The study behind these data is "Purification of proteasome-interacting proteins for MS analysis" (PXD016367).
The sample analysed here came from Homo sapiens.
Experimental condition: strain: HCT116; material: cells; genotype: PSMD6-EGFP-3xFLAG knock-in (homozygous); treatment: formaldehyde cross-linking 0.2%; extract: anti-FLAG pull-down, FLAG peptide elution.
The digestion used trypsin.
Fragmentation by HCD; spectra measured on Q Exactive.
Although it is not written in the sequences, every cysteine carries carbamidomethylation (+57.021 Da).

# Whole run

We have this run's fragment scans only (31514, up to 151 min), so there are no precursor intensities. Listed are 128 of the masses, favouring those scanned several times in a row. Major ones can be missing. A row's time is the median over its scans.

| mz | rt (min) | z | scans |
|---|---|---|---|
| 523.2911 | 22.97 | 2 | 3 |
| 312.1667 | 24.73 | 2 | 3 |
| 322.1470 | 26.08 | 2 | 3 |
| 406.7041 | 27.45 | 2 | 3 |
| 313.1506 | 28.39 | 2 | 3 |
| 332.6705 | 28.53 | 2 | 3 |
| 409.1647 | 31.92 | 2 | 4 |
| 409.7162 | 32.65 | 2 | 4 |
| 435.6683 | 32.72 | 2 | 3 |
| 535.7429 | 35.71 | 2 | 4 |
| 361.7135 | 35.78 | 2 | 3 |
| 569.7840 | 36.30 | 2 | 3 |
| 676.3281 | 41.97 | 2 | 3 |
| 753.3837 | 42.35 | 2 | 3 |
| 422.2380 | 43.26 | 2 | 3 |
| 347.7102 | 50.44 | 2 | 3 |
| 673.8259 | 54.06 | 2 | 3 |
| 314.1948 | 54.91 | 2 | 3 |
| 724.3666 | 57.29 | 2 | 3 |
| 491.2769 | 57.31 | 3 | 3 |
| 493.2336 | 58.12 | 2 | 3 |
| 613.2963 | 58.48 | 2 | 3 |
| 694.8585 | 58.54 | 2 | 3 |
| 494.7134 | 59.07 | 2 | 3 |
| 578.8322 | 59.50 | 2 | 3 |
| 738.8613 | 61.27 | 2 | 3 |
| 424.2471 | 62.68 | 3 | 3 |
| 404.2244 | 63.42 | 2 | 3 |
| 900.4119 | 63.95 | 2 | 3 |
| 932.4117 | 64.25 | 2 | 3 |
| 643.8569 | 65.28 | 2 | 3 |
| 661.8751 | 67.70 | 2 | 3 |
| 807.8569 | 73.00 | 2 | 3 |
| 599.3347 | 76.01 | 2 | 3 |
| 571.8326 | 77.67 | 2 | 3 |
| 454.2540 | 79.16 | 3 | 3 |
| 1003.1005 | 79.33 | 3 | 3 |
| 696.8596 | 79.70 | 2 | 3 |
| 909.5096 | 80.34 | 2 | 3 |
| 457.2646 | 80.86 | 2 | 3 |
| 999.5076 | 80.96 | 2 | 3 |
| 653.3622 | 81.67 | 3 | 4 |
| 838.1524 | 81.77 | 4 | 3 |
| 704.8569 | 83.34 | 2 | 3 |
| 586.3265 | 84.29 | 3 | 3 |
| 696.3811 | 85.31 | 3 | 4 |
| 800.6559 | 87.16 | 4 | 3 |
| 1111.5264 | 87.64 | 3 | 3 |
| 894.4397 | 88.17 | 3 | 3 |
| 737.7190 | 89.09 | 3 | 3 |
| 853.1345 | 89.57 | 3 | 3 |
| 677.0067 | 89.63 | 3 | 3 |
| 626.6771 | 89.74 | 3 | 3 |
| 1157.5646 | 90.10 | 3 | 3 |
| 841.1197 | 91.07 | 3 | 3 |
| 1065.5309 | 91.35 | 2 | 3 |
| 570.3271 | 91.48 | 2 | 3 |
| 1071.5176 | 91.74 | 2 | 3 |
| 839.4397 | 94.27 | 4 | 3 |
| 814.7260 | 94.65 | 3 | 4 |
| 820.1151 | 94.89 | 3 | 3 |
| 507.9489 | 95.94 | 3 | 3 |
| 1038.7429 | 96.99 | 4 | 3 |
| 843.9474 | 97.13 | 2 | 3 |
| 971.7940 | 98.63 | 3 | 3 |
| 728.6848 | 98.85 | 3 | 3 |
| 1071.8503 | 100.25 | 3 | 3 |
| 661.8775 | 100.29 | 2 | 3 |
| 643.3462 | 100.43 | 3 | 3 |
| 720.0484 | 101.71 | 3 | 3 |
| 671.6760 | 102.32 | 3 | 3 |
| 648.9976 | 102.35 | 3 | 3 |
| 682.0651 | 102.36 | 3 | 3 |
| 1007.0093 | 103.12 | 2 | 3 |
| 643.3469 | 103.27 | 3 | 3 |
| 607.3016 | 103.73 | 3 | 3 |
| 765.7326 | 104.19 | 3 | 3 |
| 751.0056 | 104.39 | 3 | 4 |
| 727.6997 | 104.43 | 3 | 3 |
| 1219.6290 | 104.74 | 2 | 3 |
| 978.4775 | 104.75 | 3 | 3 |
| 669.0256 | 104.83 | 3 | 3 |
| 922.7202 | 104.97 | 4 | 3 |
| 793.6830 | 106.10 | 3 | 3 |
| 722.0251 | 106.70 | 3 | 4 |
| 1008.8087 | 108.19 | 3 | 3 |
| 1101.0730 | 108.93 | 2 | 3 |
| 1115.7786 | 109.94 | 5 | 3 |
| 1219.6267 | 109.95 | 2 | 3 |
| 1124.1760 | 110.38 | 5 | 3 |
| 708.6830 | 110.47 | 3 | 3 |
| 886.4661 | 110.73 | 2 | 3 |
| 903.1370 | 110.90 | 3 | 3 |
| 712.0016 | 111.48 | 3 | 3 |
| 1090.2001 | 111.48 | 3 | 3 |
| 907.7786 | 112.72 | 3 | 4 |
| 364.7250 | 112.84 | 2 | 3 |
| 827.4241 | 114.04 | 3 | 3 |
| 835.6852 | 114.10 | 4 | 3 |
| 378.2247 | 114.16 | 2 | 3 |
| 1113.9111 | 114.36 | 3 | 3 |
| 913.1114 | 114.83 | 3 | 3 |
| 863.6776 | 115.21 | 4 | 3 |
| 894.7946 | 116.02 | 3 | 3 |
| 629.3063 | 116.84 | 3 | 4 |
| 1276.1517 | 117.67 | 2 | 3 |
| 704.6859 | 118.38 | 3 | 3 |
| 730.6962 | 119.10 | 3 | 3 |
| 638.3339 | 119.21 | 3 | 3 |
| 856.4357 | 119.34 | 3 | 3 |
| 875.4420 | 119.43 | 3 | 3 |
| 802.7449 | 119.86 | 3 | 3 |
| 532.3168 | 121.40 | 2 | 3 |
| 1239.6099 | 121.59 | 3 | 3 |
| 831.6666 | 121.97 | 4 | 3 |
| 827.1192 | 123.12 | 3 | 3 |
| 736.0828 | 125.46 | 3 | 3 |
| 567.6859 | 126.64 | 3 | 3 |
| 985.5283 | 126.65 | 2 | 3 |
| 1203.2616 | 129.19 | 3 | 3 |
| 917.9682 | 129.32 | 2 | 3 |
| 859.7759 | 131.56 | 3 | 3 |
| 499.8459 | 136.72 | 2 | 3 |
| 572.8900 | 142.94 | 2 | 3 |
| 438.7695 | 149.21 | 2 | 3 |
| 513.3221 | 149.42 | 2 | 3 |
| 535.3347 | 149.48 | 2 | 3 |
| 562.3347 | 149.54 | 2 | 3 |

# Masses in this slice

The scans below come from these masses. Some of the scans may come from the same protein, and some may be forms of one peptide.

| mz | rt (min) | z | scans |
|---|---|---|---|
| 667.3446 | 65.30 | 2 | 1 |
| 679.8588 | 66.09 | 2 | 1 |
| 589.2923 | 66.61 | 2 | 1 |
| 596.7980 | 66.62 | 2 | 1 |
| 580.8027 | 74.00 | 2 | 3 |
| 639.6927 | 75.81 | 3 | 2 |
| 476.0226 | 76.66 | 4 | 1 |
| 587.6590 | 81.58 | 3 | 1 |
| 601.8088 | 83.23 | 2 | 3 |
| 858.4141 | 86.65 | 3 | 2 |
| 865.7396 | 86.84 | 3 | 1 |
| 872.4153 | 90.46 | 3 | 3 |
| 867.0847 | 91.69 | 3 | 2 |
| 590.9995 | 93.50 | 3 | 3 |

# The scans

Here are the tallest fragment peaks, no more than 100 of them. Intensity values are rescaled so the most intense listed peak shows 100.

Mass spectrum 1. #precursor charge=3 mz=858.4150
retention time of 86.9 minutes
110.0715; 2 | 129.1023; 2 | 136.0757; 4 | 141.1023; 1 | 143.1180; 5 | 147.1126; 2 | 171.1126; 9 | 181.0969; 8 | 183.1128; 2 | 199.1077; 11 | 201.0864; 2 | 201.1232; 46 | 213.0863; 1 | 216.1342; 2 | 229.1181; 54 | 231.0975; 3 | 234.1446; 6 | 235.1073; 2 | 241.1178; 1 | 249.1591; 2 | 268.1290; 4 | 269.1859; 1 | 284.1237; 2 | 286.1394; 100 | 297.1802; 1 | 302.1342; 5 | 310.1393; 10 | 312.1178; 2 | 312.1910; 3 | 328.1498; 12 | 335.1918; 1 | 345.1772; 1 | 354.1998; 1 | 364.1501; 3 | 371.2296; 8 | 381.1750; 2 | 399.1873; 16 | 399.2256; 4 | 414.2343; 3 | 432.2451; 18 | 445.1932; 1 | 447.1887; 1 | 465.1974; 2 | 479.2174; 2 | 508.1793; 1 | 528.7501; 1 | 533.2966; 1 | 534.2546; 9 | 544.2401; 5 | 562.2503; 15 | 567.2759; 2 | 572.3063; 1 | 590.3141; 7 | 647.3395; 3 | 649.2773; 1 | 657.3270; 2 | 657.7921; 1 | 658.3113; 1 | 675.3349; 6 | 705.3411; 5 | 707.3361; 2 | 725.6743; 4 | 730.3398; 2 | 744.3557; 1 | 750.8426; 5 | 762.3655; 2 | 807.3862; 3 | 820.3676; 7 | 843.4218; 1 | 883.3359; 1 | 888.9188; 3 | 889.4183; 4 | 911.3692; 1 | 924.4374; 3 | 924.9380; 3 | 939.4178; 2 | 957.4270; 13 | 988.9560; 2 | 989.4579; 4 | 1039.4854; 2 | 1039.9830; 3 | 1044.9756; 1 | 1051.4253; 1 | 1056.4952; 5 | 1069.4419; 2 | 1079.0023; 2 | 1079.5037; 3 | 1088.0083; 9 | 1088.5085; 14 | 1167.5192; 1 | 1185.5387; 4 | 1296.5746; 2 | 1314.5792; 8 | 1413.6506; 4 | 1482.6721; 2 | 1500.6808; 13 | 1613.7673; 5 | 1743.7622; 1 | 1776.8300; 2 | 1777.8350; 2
Proposed sequence: DLGLPTEAYISVEEVHDDGTPTSK, probability 99%
Fragment ions: 286.1394 -> b3 | 229.1181 -> b2 | 201.1232 -> a2 | 432.2451 -> y4 | 399.1873 -> internal-PTEA | 562.2503 -> internal-PTEAY | 1088.5085 -> y20 2+ 13C | 1500.6808 -> y14 | 957.4270 -> y9 | 328.1498 -> internal-PTE | 199.1077 -> internal-PT | 310.1393 -> internal-PTE-H2O | 171.1126 -> internal-LG | 1088.0083 -> y20 2+ | 371.2296 -> a4 | 1314.5792 -> y12 | 181.0969 -> internal-PT-H2O | 590.3141 -> y6 | 820.3676 -> y8 | 675.3349 -> internal-PTEAYI | 234.1446 -> y2 | 705.3411 -> y7 | 302.1342 -> internal-TEA | 1056.4952 -> y10 | 750.8426 -> y14 2+ | 1613.7673 -> y15 | 143.1180 -> internal-LG-CO | 1185.5387 -> y11 | 136.0757 -> imm. Y | 889.4183 -> y16 2+ 13C | 268.1290 -> b3-H2O | 1413.6506 -> y13 | 399.2256 -> b4 | 989.4579 -> y18 2+ 13C | 807.3862 -> y15 2+ | 924.9380 -> y17 2+ 13C | 1039.9830 -> y19 2+ 13C | 1079.5037 -> y20-NH3 2+ | 312.1910 -> internal-LPT | 364.1501 -> internal-EAY | 888.9188 -> y16 2+ | 414.2343 -> y4-H2O | 924.4374 -> y17 2+ | 231.0975 -> internal-TE | 988.9560 -> y18 2+ | 1482.6721 -> y14-H2O | 1039.4854 -> y19 2+ | 235.1073 -> internal-AY | 1777.8350 -> y16 13C | 479.2174 -> y9 2+ | 216.1342 -> y2-H2O | 129.1023 -> y1-H2O | 110.0715 -> imm. H | 1296.5746 -> y12-H2O | 1776.8300 -> y16 | 939.4178 -> y9-H2O | 1079.0023 -> y20-H2O 2+ | 201.0864 -> internal-EA | 465.1974 -> internal-TEAY | 284.1237 -> internal-TEA-H2O | 147.1126 -> y1 | 572.3063 -> y6-H2O | 335.1918 -> y3 | 445.1932 -> internal-SVEE | 657.7921 -> y12 2+ | 533.2966 -> y5 | 213.0863 -> internal-TE-H2O | 528.7501 -> y10 2+ | 1167.5192 -> y11-H2O | 649.2773 -> y12-NH3 2+

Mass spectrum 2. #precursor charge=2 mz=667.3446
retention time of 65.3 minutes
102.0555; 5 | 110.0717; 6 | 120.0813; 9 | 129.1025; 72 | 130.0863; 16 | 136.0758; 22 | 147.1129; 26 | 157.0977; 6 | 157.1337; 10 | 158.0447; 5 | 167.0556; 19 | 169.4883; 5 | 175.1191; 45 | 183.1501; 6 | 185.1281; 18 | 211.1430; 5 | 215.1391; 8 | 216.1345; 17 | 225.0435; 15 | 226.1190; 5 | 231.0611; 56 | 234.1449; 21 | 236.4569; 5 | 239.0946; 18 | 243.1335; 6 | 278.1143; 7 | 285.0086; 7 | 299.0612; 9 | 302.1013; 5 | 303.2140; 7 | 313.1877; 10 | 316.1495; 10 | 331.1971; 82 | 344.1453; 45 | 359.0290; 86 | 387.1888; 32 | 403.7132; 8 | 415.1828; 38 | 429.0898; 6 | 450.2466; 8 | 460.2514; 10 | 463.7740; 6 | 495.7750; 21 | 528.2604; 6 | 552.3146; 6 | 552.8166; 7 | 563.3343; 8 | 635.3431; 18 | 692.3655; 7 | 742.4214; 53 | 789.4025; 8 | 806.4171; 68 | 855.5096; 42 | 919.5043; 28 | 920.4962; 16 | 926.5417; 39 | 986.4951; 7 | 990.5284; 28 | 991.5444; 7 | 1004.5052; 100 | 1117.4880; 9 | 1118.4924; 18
Proposed sequence: N[Deamidated]DIAINELM[Oxidation]KR, probability 98%
Fragment ions: 806.4171 -> y6 | 231.0611 -> b2 | 742.4214 -> y6-CH4SO | 175.1191 -> y1 | 344.1453 -> b3 | 855.5096 -> y7-CH4SO | 926.5417 -> y8-CH4SO | 415.1828 -> b4 | 387.1888 -> a4 | 919.5043 -> y7 | 990.5284 -> y8 | 495.7750 -> y8 2+ | 635.3431 -> precursor-CH4SO 2+ | 316.1495 -> a3 | 460.2514 -> y7 2+ | 403.7132 -> y6 2+ | 563.3343 -> y4 | 450.2466 -> y3 | 552.8166 -> y9 2+ 13C | 303.2140 -> y2 | 552.3146 -> y9 2+ | 463.7740 -> y8-CH4SO 2+ | 528.2604 -> b5 | 102.0555 -> imm. E

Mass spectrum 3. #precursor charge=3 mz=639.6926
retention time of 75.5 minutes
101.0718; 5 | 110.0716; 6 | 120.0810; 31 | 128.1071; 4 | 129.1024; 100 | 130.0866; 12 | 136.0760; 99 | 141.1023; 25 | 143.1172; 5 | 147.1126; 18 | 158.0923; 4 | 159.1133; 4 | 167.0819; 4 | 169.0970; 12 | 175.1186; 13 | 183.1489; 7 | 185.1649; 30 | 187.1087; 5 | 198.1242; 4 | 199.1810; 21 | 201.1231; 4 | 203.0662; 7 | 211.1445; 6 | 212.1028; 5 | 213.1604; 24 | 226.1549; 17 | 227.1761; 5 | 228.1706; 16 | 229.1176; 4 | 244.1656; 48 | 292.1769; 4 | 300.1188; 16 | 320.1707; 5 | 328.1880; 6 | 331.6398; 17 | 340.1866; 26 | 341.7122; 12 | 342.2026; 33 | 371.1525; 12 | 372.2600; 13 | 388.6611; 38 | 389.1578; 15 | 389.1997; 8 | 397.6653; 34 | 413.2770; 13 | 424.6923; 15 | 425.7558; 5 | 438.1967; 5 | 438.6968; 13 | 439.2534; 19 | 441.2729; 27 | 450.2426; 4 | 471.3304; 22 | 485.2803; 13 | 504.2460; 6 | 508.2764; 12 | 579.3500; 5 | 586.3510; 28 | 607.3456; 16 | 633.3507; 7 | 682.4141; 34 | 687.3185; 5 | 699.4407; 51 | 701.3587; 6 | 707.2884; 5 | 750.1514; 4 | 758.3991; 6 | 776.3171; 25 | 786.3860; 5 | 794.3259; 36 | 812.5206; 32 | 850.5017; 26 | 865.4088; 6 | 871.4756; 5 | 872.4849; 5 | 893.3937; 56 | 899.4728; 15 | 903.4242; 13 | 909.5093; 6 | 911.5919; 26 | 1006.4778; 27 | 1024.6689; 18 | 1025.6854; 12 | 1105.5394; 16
Proposed sequence: RYCP[Oxidation]NSVLVIIDVKPK, probability 70%
Fragment ions: 129.1024 -> y1-H2O | 136.0760 -> imm. Y | 893.3937 -> b7 | 699.4407 -> y6 | 244.1656 -> y2 | 388.6611 -> b6-H2O 2+ | 794.3259 -> b6 | 397.6653 -> b6 2+ | 682.4141 -> y6-NH3 | 342.2026 -> internal-IID | 812.5206 -> y7 | 185.1649 -> internal-VL-CO | 586.3510 -> y5 | 1006.4778 -> b8 | 441.2729 -> internal-VIID | 911.5919 -> y8 | 776.3171 -> b6-H2O | 213.1604 -> internal-VL | 471.3304 -> y4 | 199.1810 -> internal-II-CO | 147.1126 -> y1 | 1024.6689 -> y9 | 226.1549 -> y2-H2O | 228.1706 -> internal-VK | 1105.5394 -> b9 | 389.1578 -> b6-NH3 2+ | 372.2600 -> y3 | 169.0970 -> internal-SV-H2O | 130.0866 -> y1-NH3 | 341.7122 -> y6-NH3 2+ | 328.1880 -> internal-IDV | 227.1761 -> internal-II | 707.2884 -> b5 | 438.1967 -> b7-H2O 2+ | 187.1087 -> internal-SV | 320.1707 -> b2 | 292.1769 -> a2 | 201.1231 -> internal-ID-CO | 229.1176 -> internal-ID | 159.1133 -> internal-SV-CO

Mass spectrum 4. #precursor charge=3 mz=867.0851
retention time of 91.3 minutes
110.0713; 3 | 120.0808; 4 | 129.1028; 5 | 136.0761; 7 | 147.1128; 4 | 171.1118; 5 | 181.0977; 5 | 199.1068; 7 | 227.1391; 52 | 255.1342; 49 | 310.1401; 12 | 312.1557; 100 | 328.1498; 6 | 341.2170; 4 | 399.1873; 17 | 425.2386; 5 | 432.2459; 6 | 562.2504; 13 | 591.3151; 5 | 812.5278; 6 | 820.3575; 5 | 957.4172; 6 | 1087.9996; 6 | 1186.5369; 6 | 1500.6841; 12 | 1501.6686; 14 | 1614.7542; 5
Proposed sequence: [Delta:H(2)C(2)]-DLGLPTEAYISVEEVHDDGTPTSK, probability 40%
Fragment ions: 312.1557 -> b3 | 227.1391 -> a2 | 255.1342 -> b2 | 399.1873 -> internal-PTEA | 562.2504 -> internal-PTEAY | 1500.6841 -> y14 | 310.1401 -> internal-PTE-H2O | 199.1068 -> internal-PT | 136.0761 -> imm. Y | 1087.9996 -> y20 2+ | 432.2459 -> y4 | 328.1498 -> internal-PTE | 957.4172 -> y9 | 129.1028 -> y1-H2O | 181.0977 -> internal-PT-H2O | 425.2386 -> b4 | 171.1118 -> internal-LG | 147.1128 -> y1 | 110.0713 -> imm. H

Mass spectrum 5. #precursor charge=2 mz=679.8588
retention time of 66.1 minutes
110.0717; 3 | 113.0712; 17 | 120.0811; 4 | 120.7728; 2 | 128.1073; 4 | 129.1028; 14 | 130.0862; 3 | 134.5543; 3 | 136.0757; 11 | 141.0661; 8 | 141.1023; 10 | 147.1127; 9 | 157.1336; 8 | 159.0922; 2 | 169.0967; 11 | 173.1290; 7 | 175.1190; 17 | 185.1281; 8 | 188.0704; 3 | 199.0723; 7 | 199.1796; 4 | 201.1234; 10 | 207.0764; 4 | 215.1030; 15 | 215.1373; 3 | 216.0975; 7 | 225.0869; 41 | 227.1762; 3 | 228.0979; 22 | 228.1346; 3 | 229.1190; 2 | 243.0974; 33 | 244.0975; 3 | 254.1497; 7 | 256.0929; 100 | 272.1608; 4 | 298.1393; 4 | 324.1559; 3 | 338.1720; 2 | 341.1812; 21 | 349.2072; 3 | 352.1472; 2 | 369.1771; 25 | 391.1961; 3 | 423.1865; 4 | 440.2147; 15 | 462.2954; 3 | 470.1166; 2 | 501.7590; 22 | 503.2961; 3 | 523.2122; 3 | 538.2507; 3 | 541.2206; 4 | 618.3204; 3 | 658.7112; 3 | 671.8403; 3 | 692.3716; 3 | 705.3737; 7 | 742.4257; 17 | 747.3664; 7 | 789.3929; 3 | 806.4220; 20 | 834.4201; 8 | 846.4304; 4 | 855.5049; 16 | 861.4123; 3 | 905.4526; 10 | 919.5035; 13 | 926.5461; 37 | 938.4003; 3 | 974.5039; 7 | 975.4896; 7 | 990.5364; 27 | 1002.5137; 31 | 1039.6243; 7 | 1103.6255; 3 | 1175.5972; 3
Compared with scan 2, this peptide measures about 25.03 Da heavier. Recurring here: that scan's y1, y6, y7 and y8. Moved by the same mass: that scan's b2 to 256.0929, b3 to 369.1771, b4 to 440.2147.
Proposed sequence: [Delta:H(2)C(2)]-NDIAINELM[Oxidation]KR, probability 85%
Fragment ions: 256.0929 -> b2 | 926.5461 -> y8-CH4SO | 990.5364 -> y8 | 369.1771 -> b3 | 228.0979 -> a2 | 341.1812 -> a3 | 806.4220 -> y6 | 742.4257 -> y6-CH4SO | 175.1190 -> y1 | 113.0712 -> a1 | 855.5049 -> y7-CH4SO | 440.2147 -> b4 | 919.5035 -> y7 | 141.0661 -> b1 | 1039.6243 -> y9-CH4SO | 423.1865 -> b4-NH3 | 692.3716 -> y5 | 1103.6255 -> y9 | 789.3929 -> y6-NH3 | 352.1472 -> b3-NH3

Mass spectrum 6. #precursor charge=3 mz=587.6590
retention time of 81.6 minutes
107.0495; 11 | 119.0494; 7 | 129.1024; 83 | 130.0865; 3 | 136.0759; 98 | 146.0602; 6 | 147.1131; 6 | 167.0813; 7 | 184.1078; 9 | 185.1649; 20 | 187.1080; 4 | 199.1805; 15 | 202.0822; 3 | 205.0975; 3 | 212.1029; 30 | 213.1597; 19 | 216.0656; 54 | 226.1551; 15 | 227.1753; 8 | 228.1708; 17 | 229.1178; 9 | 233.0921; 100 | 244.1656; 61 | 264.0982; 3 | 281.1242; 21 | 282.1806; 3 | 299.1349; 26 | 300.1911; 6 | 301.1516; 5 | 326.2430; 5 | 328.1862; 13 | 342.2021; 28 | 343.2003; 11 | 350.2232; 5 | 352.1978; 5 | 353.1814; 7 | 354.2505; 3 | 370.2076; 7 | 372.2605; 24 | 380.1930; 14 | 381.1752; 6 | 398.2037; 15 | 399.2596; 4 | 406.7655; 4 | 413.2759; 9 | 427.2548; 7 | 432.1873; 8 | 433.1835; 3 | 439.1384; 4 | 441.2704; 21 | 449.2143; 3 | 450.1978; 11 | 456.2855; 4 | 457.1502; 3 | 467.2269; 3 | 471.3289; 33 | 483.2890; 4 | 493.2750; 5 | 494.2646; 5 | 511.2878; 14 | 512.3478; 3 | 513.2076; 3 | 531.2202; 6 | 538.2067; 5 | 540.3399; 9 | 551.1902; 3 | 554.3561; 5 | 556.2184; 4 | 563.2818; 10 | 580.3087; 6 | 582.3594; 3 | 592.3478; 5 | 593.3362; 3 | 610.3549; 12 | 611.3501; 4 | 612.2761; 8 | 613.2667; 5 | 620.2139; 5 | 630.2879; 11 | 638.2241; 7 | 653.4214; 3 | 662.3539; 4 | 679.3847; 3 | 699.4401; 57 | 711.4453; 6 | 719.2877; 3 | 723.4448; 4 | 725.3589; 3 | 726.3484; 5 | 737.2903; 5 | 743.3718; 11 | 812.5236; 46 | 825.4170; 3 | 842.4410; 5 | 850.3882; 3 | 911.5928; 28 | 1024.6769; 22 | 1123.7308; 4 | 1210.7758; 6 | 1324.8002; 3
Proposed sequence: YCP[Oxidation]NSVLVIIDVKPK, probability 65%
Fragment ions: 136.0759 -> imm. Y | 129.1024 -> y1-H2O | 244.1656 -> y2 | 699.4401 -> y6 | 812.5236 -> y7 | 471.3289 -> y4 | 911.5928 -> y8 | 342.2021 -> internal-IID | 372.2605 -> y3 | 1024.6769 -> y9 | 441.2704 -> internal-VIID | 226.1551 -> y2-H2O | 328.1862 -> internal-IDV | 343.2003 -> internal-DVK | 638.2241 -> b5 | 300.1911 -> internal-SVL | 1210.7758 -> y11 | 147.1131 -> y1 | 350.2232 -> y6 2+ | 326.2430 -> internal-LVI | 620.2139 -> b5-H2O | 301.1516 -> internal-NSV | 737.2903 -> b6 | 406.7655 -> y7 2+ | 399.2596 -> internal-SVLV | 282.1806 -> internal-SVL-H2O | 354.2505 -> y3-H2O | 551.1902 -> b4 | 719.2877 -> b6-H2O | 130.0865 -> y1-NH3

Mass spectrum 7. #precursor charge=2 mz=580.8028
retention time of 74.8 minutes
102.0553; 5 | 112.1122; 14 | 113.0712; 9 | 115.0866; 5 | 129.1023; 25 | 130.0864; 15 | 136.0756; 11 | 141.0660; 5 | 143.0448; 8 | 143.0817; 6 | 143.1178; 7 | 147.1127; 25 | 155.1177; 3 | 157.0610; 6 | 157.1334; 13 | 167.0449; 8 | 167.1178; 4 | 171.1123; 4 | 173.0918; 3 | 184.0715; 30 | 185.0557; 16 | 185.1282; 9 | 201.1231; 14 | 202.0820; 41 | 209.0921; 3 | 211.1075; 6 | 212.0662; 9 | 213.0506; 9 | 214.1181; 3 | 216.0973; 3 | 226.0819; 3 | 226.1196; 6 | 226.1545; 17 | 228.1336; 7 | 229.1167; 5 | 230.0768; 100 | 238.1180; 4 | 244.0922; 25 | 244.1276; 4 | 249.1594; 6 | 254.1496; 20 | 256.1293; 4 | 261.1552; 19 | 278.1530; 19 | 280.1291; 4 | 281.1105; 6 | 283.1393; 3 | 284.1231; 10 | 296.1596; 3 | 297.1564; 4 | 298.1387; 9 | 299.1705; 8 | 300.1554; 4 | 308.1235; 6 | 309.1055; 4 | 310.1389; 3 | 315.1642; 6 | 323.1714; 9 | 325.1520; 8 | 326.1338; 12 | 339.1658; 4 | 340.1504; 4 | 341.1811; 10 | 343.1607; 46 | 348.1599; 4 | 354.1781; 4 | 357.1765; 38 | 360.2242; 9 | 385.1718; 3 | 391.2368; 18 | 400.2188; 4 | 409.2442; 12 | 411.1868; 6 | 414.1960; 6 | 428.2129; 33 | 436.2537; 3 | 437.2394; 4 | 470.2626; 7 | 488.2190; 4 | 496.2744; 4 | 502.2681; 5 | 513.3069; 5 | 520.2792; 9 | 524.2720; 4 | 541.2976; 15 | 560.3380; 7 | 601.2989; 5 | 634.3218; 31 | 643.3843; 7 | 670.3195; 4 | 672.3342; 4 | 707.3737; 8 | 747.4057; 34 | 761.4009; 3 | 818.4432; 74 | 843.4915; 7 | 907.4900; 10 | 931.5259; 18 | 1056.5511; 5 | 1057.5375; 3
Proposed sequence: NDIAINELMK, probability 99%
Fragment ions: 230.0768 -> b2 | 818.4432 -> y7 | 343.1607 -> b3 | 202.0820 -> a2 | 357.1765 -> internal-INE | 747.4057 -> y6 | 428.2129 -> internal-AINE | 634.3218 -> y5 | 129.1023 -> y1-H2O | 147.1127 -> y1 | 244.0922 -> internal-NE | 278.1530 -> y2 | 931.5259 -> y8 | 391.2368 -> y3 | 130.0864 -> y1-NH3 | 201.1231 -> internal-DI-CO | 157.1334 -> internal-IA-CO | 326.1338 -> b3-NH3 | 520.2792 -> y4 | 185.1282 -> internal-IA | 212.0662 -> b2-H2O | 213.0506 -> b2-NH3 | 299.1705 -> internal-AIN | 325.1520 -> b3-H2O | 228.1336 -> internal-IN | 470.2626 -> internal-INEL | 414.1960 -> b4 | 315.1642 -> a3 | 102.0553 -> imm. E | 502.2681 -> y4-H2O | 229.1167 -> internal-DI | 488.2190 -> internal-NELM | 339.1658 -> internal-INE-H2O | 300.1554 -> internal-DIA | 226.0819 -> internal-NE-H2O | 216.0973 -> internal-NE-CO

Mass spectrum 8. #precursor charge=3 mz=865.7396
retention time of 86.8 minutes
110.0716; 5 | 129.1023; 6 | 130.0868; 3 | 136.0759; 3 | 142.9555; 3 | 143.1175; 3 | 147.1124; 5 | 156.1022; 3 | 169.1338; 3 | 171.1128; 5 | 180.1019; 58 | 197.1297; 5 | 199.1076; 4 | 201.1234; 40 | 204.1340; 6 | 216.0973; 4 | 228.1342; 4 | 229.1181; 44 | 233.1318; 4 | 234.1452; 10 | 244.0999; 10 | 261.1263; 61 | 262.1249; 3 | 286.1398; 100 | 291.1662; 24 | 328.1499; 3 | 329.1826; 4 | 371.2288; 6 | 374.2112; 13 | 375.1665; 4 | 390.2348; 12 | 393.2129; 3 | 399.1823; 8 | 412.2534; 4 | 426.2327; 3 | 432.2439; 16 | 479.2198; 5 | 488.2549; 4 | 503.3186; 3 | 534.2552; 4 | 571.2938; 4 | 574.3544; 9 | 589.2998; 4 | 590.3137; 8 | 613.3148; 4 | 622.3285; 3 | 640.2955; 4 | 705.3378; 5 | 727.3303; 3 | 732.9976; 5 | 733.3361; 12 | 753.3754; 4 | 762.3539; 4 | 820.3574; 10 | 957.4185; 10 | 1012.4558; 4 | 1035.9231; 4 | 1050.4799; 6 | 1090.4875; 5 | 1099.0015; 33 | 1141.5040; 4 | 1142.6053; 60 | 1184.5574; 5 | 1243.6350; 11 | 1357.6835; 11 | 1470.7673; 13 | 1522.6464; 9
Relative to scan 1, the neutral mass is about 21.97 Da heavier. Recurring here: that scan's y1, y2, y4, y6, y7, y8, y9 and y9 2+. Shifted by that mass, divided by the ion's charge: that scan's y14 to 1522.6464, y19 2+ to 1050.4799, y20 2+ to 1099.0015.
Proposed sequence: DLGLPTEAYISVEEVHDDGTPTSK and a sodium ion in place of a proton (+21.982 Da), position not fixed by the fragments, probability 90%
Fragment ions: 286.1398 -> b3 | 229.1181 -> b2 | 201.1234 -> a2 | 1099.0015 -> y20 2+ | 432.2439 -> y4 | 820.3574 -> y8 | 957.4185 -> y9 | 234.1452 -> y2 | 1522.6464 -> y14 | 590.3137 -> y6 | 1050.4799 -> y19 2+ | 129.1023 -> y1-H2O | 147.1124 -> y1 | 479.2198 -> y9 2+ | 171.1128 -> internal-LG | 110.0716 -> imm. H | 1090.4875 -> y20-NH3 2+ | 705.3378 -> y7 | 199.1076 -> internal-PT | 130.0868 -> y1-NH3 | 136.0759 -> imm. Y | 143.1175 -> internal-LG-CO | 328.1499 -> internal-PTE

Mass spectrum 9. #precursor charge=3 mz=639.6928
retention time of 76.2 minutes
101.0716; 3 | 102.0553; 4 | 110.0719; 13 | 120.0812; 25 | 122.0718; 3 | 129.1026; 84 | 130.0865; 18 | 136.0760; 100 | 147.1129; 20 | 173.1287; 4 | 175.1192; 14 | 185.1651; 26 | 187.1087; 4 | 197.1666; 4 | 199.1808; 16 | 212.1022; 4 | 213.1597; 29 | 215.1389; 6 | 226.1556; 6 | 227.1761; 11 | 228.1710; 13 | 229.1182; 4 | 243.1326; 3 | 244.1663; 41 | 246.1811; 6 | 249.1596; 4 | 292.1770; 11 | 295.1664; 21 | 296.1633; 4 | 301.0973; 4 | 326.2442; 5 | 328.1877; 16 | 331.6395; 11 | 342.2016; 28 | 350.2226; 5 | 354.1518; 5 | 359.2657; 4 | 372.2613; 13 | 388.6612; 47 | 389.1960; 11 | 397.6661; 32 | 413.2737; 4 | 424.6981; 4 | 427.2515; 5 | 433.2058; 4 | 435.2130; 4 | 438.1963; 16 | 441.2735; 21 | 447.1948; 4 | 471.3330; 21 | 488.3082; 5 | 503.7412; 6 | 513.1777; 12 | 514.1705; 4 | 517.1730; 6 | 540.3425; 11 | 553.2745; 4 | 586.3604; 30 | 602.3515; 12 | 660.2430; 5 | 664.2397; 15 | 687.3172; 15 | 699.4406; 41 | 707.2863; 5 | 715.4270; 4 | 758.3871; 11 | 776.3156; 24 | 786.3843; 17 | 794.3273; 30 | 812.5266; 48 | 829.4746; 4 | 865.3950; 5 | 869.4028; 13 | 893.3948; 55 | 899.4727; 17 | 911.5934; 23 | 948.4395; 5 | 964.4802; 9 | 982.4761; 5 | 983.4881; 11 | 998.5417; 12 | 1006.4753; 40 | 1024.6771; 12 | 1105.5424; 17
Proposed sequence: RYCP[Oxidation]NSVLVIIDVKPK, probability 70%
Fragment ions: 136.0760 -> imm. Y | 129.1026 -> y1-H2O | 893.3948 -> b7 | 812.5266 -> y7 | 388.6612 -> b6-H2O 2+ | 244.1663 -> y2 | 699.4406 -> y6 | 1006.4753 -> b8 | 397.6661 -> b6 2+ | 586.3604 -> y5 | 794.3273 -> b6 | 213.1597 -> internal-VL | 342.2016 -> internal-IID | 185.1651 -> internal-VL-CO | 776.3156 -> b6-H2O | 911.5934 -> y8 | 471.3330 -> y4 | 441.2735 -> internal-VIID | 147.1129 -> y1 | 130.0865 -> y1-NH3 | 1105.5424 -> b9 | 438.1963 -> b7-H2O 2+ | 328.1877 -> internal-IDV | 199.1808 -> internal-II-CO | 372.2613 -> y3 | 228.1710 -> internal-VK | 1024.6771 -> y9 | 227.1761 -> internal-II | 292.1770 -> a2 | 226.1556 -> y2-H2O | 503.7412 -> b8 2+ | 326.2442 -> internal-LVI | 354.1518 -> b5 2+ | 707.2863 -> b5 | 865.3950 -> a7 | 350.2226 -> y6 2+ | 447.1948 -> b7 2+ | 553.2745 -> b9 2+ | 187.1087 -> internal-SV | 229.1182 -> internal-ID

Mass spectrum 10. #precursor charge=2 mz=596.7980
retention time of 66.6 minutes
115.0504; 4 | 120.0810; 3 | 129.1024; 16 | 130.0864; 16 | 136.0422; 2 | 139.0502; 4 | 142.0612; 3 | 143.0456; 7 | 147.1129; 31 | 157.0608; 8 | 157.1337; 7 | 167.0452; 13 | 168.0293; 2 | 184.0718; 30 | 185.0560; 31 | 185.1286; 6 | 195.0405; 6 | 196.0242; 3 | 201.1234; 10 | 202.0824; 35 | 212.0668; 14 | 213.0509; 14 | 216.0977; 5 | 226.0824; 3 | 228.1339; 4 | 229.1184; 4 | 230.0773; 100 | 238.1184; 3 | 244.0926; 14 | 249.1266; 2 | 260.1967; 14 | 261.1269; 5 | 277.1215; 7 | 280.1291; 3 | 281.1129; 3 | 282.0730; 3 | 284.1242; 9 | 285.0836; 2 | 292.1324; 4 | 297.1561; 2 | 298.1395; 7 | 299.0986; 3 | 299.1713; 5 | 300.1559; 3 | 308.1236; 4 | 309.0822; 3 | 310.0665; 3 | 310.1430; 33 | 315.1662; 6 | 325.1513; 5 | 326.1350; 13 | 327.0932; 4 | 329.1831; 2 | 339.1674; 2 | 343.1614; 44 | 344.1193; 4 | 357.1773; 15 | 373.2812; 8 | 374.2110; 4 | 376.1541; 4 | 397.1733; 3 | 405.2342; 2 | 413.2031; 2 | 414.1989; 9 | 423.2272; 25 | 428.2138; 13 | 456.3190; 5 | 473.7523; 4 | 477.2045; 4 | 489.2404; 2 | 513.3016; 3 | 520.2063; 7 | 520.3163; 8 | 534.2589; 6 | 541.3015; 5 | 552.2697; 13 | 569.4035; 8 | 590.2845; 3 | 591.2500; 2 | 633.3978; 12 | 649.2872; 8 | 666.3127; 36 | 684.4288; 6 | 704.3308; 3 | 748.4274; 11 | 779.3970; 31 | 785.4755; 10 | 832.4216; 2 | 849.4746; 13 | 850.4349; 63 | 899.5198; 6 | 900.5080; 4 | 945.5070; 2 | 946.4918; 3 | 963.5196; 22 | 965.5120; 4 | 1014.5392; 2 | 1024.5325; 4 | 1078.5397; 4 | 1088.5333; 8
Against scan 7, the neutral mass is about 31.99 Da heavier. Recurring here: scan 7's b2, b3, b4 and y1. Shifted by that mass: that scan's y2 to 310.1430, y3 to 423.2272, y4 to 552.2697, y5 to 666.3127, y6 to 779.3970.
Proposed sequence: NDIAINELM[Dioxidation]K, probability 90%
Fragment ions: 230.0773 -> b2 | 850.4349 -> y7 | 343.1614 -> b3 | 666.3127 -> y5 | 202.0824 -> a2 | 310.1430 -> y2 | 147.1129 -> y1 | 779.3970 -> y6 | 423.2272 -> y3 | 963.5196 -> y8 | 129.1024 -> y1-H2O | 130.0864 -> y1-NH3 | 357.1773 -> internal-INE | 244.0926 -> internal-NE | 213.0509 -> b2-NH3 | 212.0668 -> b2-H2O | 552.2697 -> y4 | 428.2138 -> internal-AINE | 326.1350 -> b3-NH3 | 201.1234 -> internal-DI-CO | 414.1989 -> b4 | 649.2872 -> y5-NH3 | 520.2063 -> internal-NELM[Dioxidation] | 277.1215 -> internal-LM[Dioxidation] | 157.1337 -> internal-IA-CO | 534.2589 -> y4-H2O | 185.1286 -> internal-IA | 315.1662 -> a3 | 325.1513 -> b3-H2O | 299.1713 -> internal-AIN | 216.0977 -> internal-NE-CO | 229.1184 -> internal-DI | 228.1339 -> internal-IN | 292.1324 -> y2-H2O | 473.7523 -> y8-NH3 2+ | 1078.5397 -> y9 | 226.0824 -> internal-NE-H2O | 946.4918 -> y8-NH3 | 397.1733 -> b4-NH3 | 300.1559 -> internal-DIA | 249.1266 -> internal-LM[Dioxidation]-CO | 339.1674 -> internal-INE-H2O | 832.4216 -> y7-H2O | 945.5070 -> y8-H2O

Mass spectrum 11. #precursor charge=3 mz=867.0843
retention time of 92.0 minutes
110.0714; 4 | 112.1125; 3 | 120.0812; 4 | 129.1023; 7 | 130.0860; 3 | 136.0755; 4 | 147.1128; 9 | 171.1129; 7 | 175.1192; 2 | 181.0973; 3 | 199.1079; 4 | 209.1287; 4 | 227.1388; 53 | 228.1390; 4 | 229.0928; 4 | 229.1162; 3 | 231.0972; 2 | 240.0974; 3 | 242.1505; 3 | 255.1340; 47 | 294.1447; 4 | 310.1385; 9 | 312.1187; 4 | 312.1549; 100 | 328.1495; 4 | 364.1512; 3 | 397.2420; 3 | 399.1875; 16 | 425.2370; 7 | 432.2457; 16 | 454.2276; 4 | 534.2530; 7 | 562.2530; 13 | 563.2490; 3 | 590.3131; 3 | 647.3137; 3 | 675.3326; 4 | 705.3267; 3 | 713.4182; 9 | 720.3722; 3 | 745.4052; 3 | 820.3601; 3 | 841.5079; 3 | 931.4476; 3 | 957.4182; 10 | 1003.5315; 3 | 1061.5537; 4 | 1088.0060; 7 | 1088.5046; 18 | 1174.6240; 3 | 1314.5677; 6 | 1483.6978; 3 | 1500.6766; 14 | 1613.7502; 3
Proposed sequence: [Delta:H(2)C(2)]-DLGLPTEAYISVEEVHDDGTPTSK, probability 35%
Fragment ions: 312.1549 -> b3 | 227.1388 -> a2 | 255.1340 -> b2 | 399.1875 -> internal-PTEA | 432.2457 -> y4 | 1500.6766 -> y14 | 562.2530 -> internal-PTEAY | 957.4182 -> y9 | 147.1128 -> y1 | 310.1385 -> internal-PTE-H2O | 1088.0060 -> y20 2+ | 129.1023 -> y1-H2O | 171.1129 -> internal-LG | 425.2370 -> b4 | 1314.5677 -> y12 | 136.0755 -> imm. Y | 110.0714 -> imm. H | 328.1495 -> internal-PTE | 675.3326 -> internal-PTEAYI | 294.1447 -> b3-H2O | 199.1079 -> internal-PT | 181.0973 -> internal-PT-H2O | 397.2420 -> a4 | 364.1512 -> internal-EAY | 1613.7502 -> y15 | 130.0860 -> y1-NH3 | 820.3601 -> y8 | 590.3131 -> y6 | 229.1162 -> internal-VE | 231.0972 -> internal-TE

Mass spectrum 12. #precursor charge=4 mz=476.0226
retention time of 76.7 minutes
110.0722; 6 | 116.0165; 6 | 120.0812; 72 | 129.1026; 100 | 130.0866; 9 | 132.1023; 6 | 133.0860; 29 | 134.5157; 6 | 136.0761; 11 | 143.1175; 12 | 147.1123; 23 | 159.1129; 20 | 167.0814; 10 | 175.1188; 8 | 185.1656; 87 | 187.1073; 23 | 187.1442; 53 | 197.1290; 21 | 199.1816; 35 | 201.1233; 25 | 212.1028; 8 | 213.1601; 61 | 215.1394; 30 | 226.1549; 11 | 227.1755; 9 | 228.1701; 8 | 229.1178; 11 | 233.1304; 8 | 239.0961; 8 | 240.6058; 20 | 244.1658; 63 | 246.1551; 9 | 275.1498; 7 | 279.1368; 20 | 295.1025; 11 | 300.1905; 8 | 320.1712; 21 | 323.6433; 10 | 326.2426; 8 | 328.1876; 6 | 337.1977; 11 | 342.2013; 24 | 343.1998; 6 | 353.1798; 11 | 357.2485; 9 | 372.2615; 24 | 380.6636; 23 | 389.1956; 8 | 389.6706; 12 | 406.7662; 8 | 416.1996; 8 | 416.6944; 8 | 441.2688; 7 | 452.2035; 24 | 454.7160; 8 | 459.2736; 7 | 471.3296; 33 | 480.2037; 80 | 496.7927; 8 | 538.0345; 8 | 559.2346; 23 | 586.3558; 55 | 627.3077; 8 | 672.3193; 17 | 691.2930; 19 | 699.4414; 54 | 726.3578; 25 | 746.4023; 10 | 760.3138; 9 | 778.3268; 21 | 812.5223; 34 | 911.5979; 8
Proposed sequence: RYCPNSVLVIIDVKPK, probability 99%
Fragment ions: 129.1026 -> y1-H2O | 480.2037 -> b3 | 244.1658 -> y2 | 586.3558 -> y5 | 699.4414 -> y6 | 812.5223 -> y7 | 471.3296 -> y4 | 342.2013 -> internal-IID | 452.2035 -> a3 | 372.2615 -> y3 | 147.1123 -> y1 | 380.6636 -> b6-H2O 2+ | 320.1712 -> b2 | 778.3268 -> b6 | 240.6058 -> b3 2+ | 691.2930 -> b5 | 389.6706 -> b6 2+ | 226.1549 -> y2-H2O | 136.0761 -> imm. Y | 130.0866 -> y1-NH3 | 760.3138 -> b6-H2O | 406.7662 -> y7 2+ | 326.2426 -> internal-LVI | 300.1905 -> internal-SVL | 911.5979 -> y8 | 441.2688 -> internal-VIID | 343.1998 -> internal-DVK | 328.1876 -> internal-IDV

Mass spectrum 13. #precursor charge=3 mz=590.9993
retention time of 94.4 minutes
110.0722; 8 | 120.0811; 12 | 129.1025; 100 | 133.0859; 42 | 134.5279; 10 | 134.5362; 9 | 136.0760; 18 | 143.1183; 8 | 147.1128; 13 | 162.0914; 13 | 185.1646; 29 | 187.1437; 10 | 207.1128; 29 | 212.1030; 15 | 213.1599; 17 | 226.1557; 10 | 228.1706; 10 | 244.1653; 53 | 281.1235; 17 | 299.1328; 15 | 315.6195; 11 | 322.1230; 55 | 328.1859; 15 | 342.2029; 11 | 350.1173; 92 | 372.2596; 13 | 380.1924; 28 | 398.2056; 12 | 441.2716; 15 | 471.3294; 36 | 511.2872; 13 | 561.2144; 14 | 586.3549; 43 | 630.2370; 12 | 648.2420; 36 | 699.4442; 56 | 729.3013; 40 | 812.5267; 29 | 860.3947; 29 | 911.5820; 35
Against scan 12, the neutral mass is about 130.09 Da lighter. Recurring here: scan 12's y1, y2, y3, y4, y5, y6, y7 and y8. Shifted by that mass: scan 12's b3 to 350.1173 (b2 here), b5 to 561.2144 (b4 here), b6 to 648.2420 (b5 here).
Proposed sequence: [Delta:H(2)C(2)]-YCPNSVLVIIDVKPK, probability 90%
Fragment ions: 129.1025 -> y1-H2O | 350.1173 -> b2 | 699.4442 -> y6 | 322.1230 -> a2 | 244.1653 -> y2 | 586.3549 -> y5 | 729.3013 -> b6-H2O | 648.2420 -> b5 | 471.3294 -> y4 | 911.5820 -> y8 | 185.1646 -> internal-VL-CO | 860.3947 -> b7 | 812.5267 -> y7 | 136.0760 -> imm. Y | 281.1235 -> internal-PNS-H2O | 213.1599 -> internal-VL | 212.1030 -> internal-PN | 299.1328 -> internal-PNS | 328.1859 -> internal-IDV | 441.2716 -> internal-VIID | 561.2144 -> b4 | 511.2872 -> internal-PNSVL | 162.0914 -> a1 | 372.2596 -> y3 | 147.1128 -> y1 | 630.2370 -> b5-H2O | 398.2056 -> internal-PNSV | 342.2029 -> internal-IID | 228.1706 -> internal-VK | 226.1557 -> y2-H2O

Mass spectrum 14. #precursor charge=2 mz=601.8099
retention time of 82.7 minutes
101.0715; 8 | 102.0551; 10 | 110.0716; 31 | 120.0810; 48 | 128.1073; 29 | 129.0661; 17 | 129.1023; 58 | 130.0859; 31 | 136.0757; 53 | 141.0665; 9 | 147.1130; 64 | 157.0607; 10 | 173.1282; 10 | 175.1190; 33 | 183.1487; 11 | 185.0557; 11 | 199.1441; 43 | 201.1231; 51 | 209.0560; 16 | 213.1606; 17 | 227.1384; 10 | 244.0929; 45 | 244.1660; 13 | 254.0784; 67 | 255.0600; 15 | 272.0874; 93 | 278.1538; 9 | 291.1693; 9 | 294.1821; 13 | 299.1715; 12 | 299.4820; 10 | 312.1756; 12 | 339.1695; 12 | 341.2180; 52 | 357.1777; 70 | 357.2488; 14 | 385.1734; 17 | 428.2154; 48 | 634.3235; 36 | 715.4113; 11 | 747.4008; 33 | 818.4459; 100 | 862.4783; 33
Relative to scan 7, the neutral mass is about 42.01 Da heavier. Shared peaks include that scan's y1, y2, y5, y6 and y7. Shifted by that mass: scan 7's b2 to 272.0874, b3 to 385.1734.
Proposed sequence: [Acetyl]-NDIAINELMK, probability 75%
Fragment ions: 818.4459 -> y7 | 272.0874 -> b2 | 357.1777 -> a3 | 254.0784 -> b2-H2O | 147.1130 -> y1 | 129.1023 -> y1-H2O | 428.2154 -> internal-AINE | 244.0929 -> a2 | 634.3235 -> y5 | 747.4008 -> y6 | 130.0859 -> y1-NH3 | 385.1734 -> b3 | 129.0661 -> a1 | 255.0600 -> b2-NH3 | 299.1715 -> internal-AIN | 157.0607 -> b1 | 102.0551 -> imm. E | 278.1538 -> y2

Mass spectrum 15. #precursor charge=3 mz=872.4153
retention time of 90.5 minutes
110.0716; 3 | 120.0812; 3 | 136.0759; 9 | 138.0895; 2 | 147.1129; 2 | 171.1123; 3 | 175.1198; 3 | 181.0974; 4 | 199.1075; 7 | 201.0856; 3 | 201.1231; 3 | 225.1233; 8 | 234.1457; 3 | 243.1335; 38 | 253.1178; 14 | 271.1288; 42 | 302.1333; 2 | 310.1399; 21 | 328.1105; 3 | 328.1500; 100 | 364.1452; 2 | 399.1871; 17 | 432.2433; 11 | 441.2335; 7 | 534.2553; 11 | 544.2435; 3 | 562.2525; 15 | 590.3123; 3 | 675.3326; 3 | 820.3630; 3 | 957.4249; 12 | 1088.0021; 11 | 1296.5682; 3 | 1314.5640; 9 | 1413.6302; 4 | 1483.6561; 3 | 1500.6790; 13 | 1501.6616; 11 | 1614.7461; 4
Against scan 1, the neutral mass is about 42.00 Da heavier. The peaks in common include that scan's y4, y6, y8, y9, y12, y13, y14 and y20 2+. Moved by the same mass: scan 1's b4 to 441.2335.
Proposed sequence: [Acetyl]-DLGLPTEAYISVEEVHDDGTPTSK, probability 85%
Fragment ions: 328.1500 -> b3 | 271.1288 -> b2 | 243.1335 -> a2 | 310.1399 -> b3-H2O | 399.1871 -> internal-PTEA | 562.2525 -> internal-PTEAY | 253.1178 -> b2-H2O | 1500.6790 -> y14 | 957.4249 -> y9 | 1088.0021 -> y20 2+ | 432.2433 -> y4 | 1314.5640 -> y12 | 136.0759 -> imm. Y | 441.2335 -> b4 | 199.1075 -> internal-PT | 181.0974 -> internal-PT-H2O | 1413.6302 -> y13 | 820.3630 -> y8 | 1483.6561 -> y14-NH3 | 110.0716 -> imm. H | 675.3326 -> internal-PTEAYI | 1296.5682 -> y12-H2O | 171.1123 -> internal-LG | 590.3123 -> y6 | 201.1231 -> internal-IS | 201.0856 -> internal-EA | 234.1457 -> y2 | 147.1129 -> y1 | 302.1333 -> internal-TEA

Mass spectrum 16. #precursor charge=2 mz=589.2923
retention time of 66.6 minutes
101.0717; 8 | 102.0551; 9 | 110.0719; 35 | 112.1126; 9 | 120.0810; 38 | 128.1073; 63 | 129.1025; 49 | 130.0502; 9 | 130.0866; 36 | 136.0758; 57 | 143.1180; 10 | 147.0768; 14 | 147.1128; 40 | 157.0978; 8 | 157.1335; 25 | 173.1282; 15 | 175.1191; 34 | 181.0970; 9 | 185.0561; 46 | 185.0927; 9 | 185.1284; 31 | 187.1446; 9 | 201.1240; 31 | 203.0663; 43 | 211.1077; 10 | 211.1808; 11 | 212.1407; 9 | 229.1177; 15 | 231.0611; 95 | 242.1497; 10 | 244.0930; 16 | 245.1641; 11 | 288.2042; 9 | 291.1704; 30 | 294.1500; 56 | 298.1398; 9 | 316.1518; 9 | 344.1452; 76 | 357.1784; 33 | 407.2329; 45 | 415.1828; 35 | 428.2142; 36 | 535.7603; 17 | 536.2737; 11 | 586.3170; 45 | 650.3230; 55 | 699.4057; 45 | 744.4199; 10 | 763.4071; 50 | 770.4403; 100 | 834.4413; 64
Compared with scan 2, the neutral mass is about 156.10 Da lighter. Recurring here: that scan's b2, b3 and b4. Shifted by that mass: that scan's y2 to 147.1128 (y1 here), y3 to 294.1500 (y2 here), y4 to 407.2329 (y3 here), y6 to 650.3230 (y5 here), y7 to 763.4071 (y6 here).
Proposed sequence: N[Deamidated]DIAINELM[Oxidation]K, probability 98%
Fragment ions: 770.4403 -> y7-CH4SO | 231.0611 -> b2 | 344.1452 -> b3 | 834.4413 -> y7 | 294.1500 -> y2 | 650.3230 -> y5 | 763.4071 -> y6 | 129.1025 -> y1-H2O | 699.4057 -> y6-CH4SO | 586.3170 -> y5-CH4SO | 407.2329 -> y3 | 203.0663 -> a2 | 147.1128 -> y1 | 130.0866 -> y1-NH3 | 428.2142 -> internal-AINE | 415.1828 -> b4 | 357.1784 -> internal-INE | 536.2737 -> y4 | 316.1518 -> a3 | 102.0551 -> imm. E

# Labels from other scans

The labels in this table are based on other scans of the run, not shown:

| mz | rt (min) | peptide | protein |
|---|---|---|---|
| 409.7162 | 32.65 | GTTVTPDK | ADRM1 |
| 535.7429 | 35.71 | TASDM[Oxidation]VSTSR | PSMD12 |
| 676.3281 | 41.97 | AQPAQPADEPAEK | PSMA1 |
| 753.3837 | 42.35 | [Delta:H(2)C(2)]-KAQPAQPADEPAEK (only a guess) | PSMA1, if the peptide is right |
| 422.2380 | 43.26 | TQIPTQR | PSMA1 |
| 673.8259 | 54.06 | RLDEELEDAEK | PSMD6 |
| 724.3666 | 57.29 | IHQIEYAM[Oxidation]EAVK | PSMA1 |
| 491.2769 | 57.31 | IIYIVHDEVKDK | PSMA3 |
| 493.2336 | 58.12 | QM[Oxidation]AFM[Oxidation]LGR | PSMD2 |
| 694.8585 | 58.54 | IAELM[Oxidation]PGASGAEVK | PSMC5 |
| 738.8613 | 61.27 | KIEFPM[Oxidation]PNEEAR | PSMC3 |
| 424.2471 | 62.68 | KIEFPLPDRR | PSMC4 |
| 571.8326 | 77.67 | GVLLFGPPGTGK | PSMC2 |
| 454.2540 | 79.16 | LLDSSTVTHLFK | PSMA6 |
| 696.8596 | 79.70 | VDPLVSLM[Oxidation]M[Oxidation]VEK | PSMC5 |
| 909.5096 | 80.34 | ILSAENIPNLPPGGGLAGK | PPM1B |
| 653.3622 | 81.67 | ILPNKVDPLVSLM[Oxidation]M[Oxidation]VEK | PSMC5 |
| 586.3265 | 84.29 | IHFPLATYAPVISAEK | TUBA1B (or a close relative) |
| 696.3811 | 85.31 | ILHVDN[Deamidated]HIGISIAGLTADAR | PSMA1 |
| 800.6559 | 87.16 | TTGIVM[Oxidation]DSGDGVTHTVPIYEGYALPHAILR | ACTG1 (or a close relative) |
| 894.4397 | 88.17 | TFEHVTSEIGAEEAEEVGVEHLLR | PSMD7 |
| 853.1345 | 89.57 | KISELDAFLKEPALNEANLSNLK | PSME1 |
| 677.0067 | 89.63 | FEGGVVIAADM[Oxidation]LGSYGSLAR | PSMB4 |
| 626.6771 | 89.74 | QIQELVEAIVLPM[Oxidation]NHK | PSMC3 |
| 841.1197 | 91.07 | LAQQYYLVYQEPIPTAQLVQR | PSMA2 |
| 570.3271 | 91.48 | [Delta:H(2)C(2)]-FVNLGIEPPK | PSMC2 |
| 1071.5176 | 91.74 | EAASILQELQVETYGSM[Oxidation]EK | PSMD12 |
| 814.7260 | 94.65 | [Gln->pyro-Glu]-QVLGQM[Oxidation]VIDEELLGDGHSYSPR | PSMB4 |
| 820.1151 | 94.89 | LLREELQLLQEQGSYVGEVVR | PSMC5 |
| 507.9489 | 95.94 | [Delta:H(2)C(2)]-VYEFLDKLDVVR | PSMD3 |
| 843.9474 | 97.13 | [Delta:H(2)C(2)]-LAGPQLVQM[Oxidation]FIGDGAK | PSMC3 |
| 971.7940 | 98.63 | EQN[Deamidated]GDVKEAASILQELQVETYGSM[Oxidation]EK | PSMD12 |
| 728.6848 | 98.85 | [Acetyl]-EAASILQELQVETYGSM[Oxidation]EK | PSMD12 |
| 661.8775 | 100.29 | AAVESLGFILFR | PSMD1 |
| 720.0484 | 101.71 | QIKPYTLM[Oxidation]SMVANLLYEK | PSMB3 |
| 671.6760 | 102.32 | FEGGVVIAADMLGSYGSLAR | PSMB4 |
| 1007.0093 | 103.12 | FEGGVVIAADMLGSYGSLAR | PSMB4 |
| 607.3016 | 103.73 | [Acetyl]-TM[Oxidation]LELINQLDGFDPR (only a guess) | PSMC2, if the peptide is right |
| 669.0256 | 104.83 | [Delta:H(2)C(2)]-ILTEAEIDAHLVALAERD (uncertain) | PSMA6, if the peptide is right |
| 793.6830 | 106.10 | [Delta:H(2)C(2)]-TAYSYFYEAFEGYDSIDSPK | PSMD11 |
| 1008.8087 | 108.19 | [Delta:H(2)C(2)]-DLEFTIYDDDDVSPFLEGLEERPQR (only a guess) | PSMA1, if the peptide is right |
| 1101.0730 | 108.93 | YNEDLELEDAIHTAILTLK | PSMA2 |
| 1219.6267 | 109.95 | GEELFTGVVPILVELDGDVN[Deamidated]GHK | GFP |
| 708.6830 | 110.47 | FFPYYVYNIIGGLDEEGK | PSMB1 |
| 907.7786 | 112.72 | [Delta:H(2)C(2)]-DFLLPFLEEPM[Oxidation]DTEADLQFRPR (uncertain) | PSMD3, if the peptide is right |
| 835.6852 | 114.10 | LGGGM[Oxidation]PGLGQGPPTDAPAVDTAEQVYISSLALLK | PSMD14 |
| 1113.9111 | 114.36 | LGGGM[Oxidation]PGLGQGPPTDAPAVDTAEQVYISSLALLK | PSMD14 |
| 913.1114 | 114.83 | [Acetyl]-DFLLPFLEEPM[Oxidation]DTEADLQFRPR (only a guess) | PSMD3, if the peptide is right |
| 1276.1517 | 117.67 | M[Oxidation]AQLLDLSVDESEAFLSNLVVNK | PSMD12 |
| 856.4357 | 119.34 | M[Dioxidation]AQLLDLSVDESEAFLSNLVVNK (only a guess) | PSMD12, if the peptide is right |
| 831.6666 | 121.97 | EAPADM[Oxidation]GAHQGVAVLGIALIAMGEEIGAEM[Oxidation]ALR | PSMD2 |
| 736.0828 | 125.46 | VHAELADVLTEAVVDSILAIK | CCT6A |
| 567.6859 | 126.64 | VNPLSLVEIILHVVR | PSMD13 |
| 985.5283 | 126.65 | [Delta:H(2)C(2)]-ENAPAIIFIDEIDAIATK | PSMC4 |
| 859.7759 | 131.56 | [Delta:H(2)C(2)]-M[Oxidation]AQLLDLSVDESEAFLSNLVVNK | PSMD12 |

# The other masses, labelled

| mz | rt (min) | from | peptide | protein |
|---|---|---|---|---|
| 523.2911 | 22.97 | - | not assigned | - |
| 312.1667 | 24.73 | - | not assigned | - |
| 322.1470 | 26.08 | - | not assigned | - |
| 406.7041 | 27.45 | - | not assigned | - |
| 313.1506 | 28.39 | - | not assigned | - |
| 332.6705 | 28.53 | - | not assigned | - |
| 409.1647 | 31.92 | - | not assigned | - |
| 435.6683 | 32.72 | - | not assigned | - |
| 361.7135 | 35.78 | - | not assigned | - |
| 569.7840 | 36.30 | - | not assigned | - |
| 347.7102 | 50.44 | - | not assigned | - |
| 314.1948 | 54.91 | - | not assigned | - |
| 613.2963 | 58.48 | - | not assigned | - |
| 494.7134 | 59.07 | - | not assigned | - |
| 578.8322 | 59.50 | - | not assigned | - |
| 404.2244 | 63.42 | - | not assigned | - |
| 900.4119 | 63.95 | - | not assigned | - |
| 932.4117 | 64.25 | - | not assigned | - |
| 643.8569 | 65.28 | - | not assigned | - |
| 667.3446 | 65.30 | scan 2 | N[Deamidated]DIAINELM[Oxidation]KR | PSMD7 |
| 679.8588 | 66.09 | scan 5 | [Delta:H(2)C(2)]-NDIAINELM[Oxidation]KR | PSMD7 |
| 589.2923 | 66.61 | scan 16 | N[Deamidated]DIAINELM[Oxidation]K | PSMD7 |
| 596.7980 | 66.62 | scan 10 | NDIAINELM[Dioxidation]K | PSMD7 |
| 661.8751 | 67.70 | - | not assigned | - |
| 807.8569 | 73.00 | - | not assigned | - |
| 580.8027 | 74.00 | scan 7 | NDIAINELMK | PSMD7 |
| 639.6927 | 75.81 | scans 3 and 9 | RYCP[Oxidation]NSVLVIIDVKPK (uncertain) | PSMD7, if the peptide is right |
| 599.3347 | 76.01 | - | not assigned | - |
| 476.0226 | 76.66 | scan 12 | RYCPNSVLVIIDVKPK | PSMD7 |
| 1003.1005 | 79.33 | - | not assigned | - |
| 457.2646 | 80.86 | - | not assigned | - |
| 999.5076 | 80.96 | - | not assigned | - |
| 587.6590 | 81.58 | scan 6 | YCP[Oxidation]NSVLVIIDVKPK (uncertain) | PSMD7, if the peptide is right |
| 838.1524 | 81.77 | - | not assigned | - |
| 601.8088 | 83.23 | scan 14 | [Acetyl]-NDIAINELMK (uncertain) | PSMD7, if the peptide is right |
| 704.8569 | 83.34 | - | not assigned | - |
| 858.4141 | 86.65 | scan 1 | DLGLPTEAYISVEEVHDDGTPTSK | PSMD7 |
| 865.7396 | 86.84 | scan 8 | DLGLPTEAYISVEEVHDDGTPTSK plus a sodium ion in place of a proton (+21.982 Da), site not determined | PSMD7 |
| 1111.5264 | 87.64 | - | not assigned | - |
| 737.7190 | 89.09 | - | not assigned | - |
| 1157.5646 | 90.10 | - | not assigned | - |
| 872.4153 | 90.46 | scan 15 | [Acetyl]-DLGLPTEAYISVEEVHDDGTPTSK | PSMD7 |
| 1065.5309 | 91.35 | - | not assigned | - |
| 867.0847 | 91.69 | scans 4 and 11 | [Delta:H(2)C(2)]-DLGLPTEAYISVEEVHDDGTPTSK (only a guess) | PSMD7, if the peptide is right |
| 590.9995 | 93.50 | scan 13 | [Delta:H(2)C(2)]-YCPNSVLVIIDVKPK | PSMD7 |
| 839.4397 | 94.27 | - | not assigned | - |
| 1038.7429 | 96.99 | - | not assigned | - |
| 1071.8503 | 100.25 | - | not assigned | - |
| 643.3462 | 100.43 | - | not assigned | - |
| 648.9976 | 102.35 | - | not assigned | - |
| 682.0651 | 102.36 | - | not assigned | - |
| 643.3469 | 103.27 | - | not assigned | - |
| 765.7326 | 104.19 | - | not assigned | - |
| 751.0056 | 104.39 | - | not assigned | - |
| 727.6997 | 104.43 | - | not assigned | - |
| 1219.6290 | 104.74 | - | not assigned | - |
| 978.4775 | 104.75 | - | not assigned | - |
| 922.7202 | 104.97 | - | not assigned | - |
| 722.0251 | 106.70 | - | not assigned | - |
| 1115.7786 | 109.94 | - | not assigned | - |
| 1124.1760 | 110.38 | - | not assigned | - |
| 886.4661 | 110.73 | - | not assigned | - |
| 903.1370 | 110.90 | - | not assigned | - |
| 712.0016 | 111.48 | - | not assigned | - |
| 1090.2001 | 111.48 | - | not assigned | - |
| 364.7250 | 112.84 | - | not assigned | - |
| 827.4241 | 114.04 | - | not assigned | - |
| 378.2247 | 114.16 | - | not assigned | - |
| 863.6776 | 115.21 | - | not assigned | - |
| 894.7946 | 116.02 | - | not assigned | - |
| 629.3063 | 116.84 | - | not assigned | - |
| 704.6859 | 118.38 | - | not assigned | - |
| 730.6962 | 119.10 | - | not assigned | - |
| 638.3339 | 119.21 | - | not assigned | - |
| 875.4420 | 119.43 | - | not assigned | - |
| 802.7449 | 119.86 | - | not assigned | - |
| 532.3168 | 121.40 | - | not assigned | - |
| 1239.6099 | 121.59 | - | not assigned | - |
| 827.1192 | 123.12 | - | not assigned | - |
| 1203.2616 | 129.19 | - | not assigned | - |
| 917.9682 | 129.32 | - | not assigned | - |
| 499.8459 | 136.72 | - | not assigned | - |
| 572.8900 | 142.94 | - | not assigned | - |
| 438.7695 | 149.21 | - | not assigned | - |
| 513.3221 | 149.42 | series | probably a PEG-type polymer or detergent, in a series with steps of C2H4O | - |
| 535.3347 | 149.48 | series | probably a PEG-type polymer or detergent, in a series with steps of C2H4O | - |
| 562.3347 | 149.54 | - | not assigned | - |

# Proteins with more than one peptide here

- Scans 1, 2, 5, 7, 8, 10, 12, 13, 15 and 16: 5 peptides of 26S proteasome non-ATPase regulatory subunit 7 (PSMD7, P51665). These scans cover residues 104-153 of its 324 residues. Scans 3, 4, 6, 9, 11 and 14 may belong here too.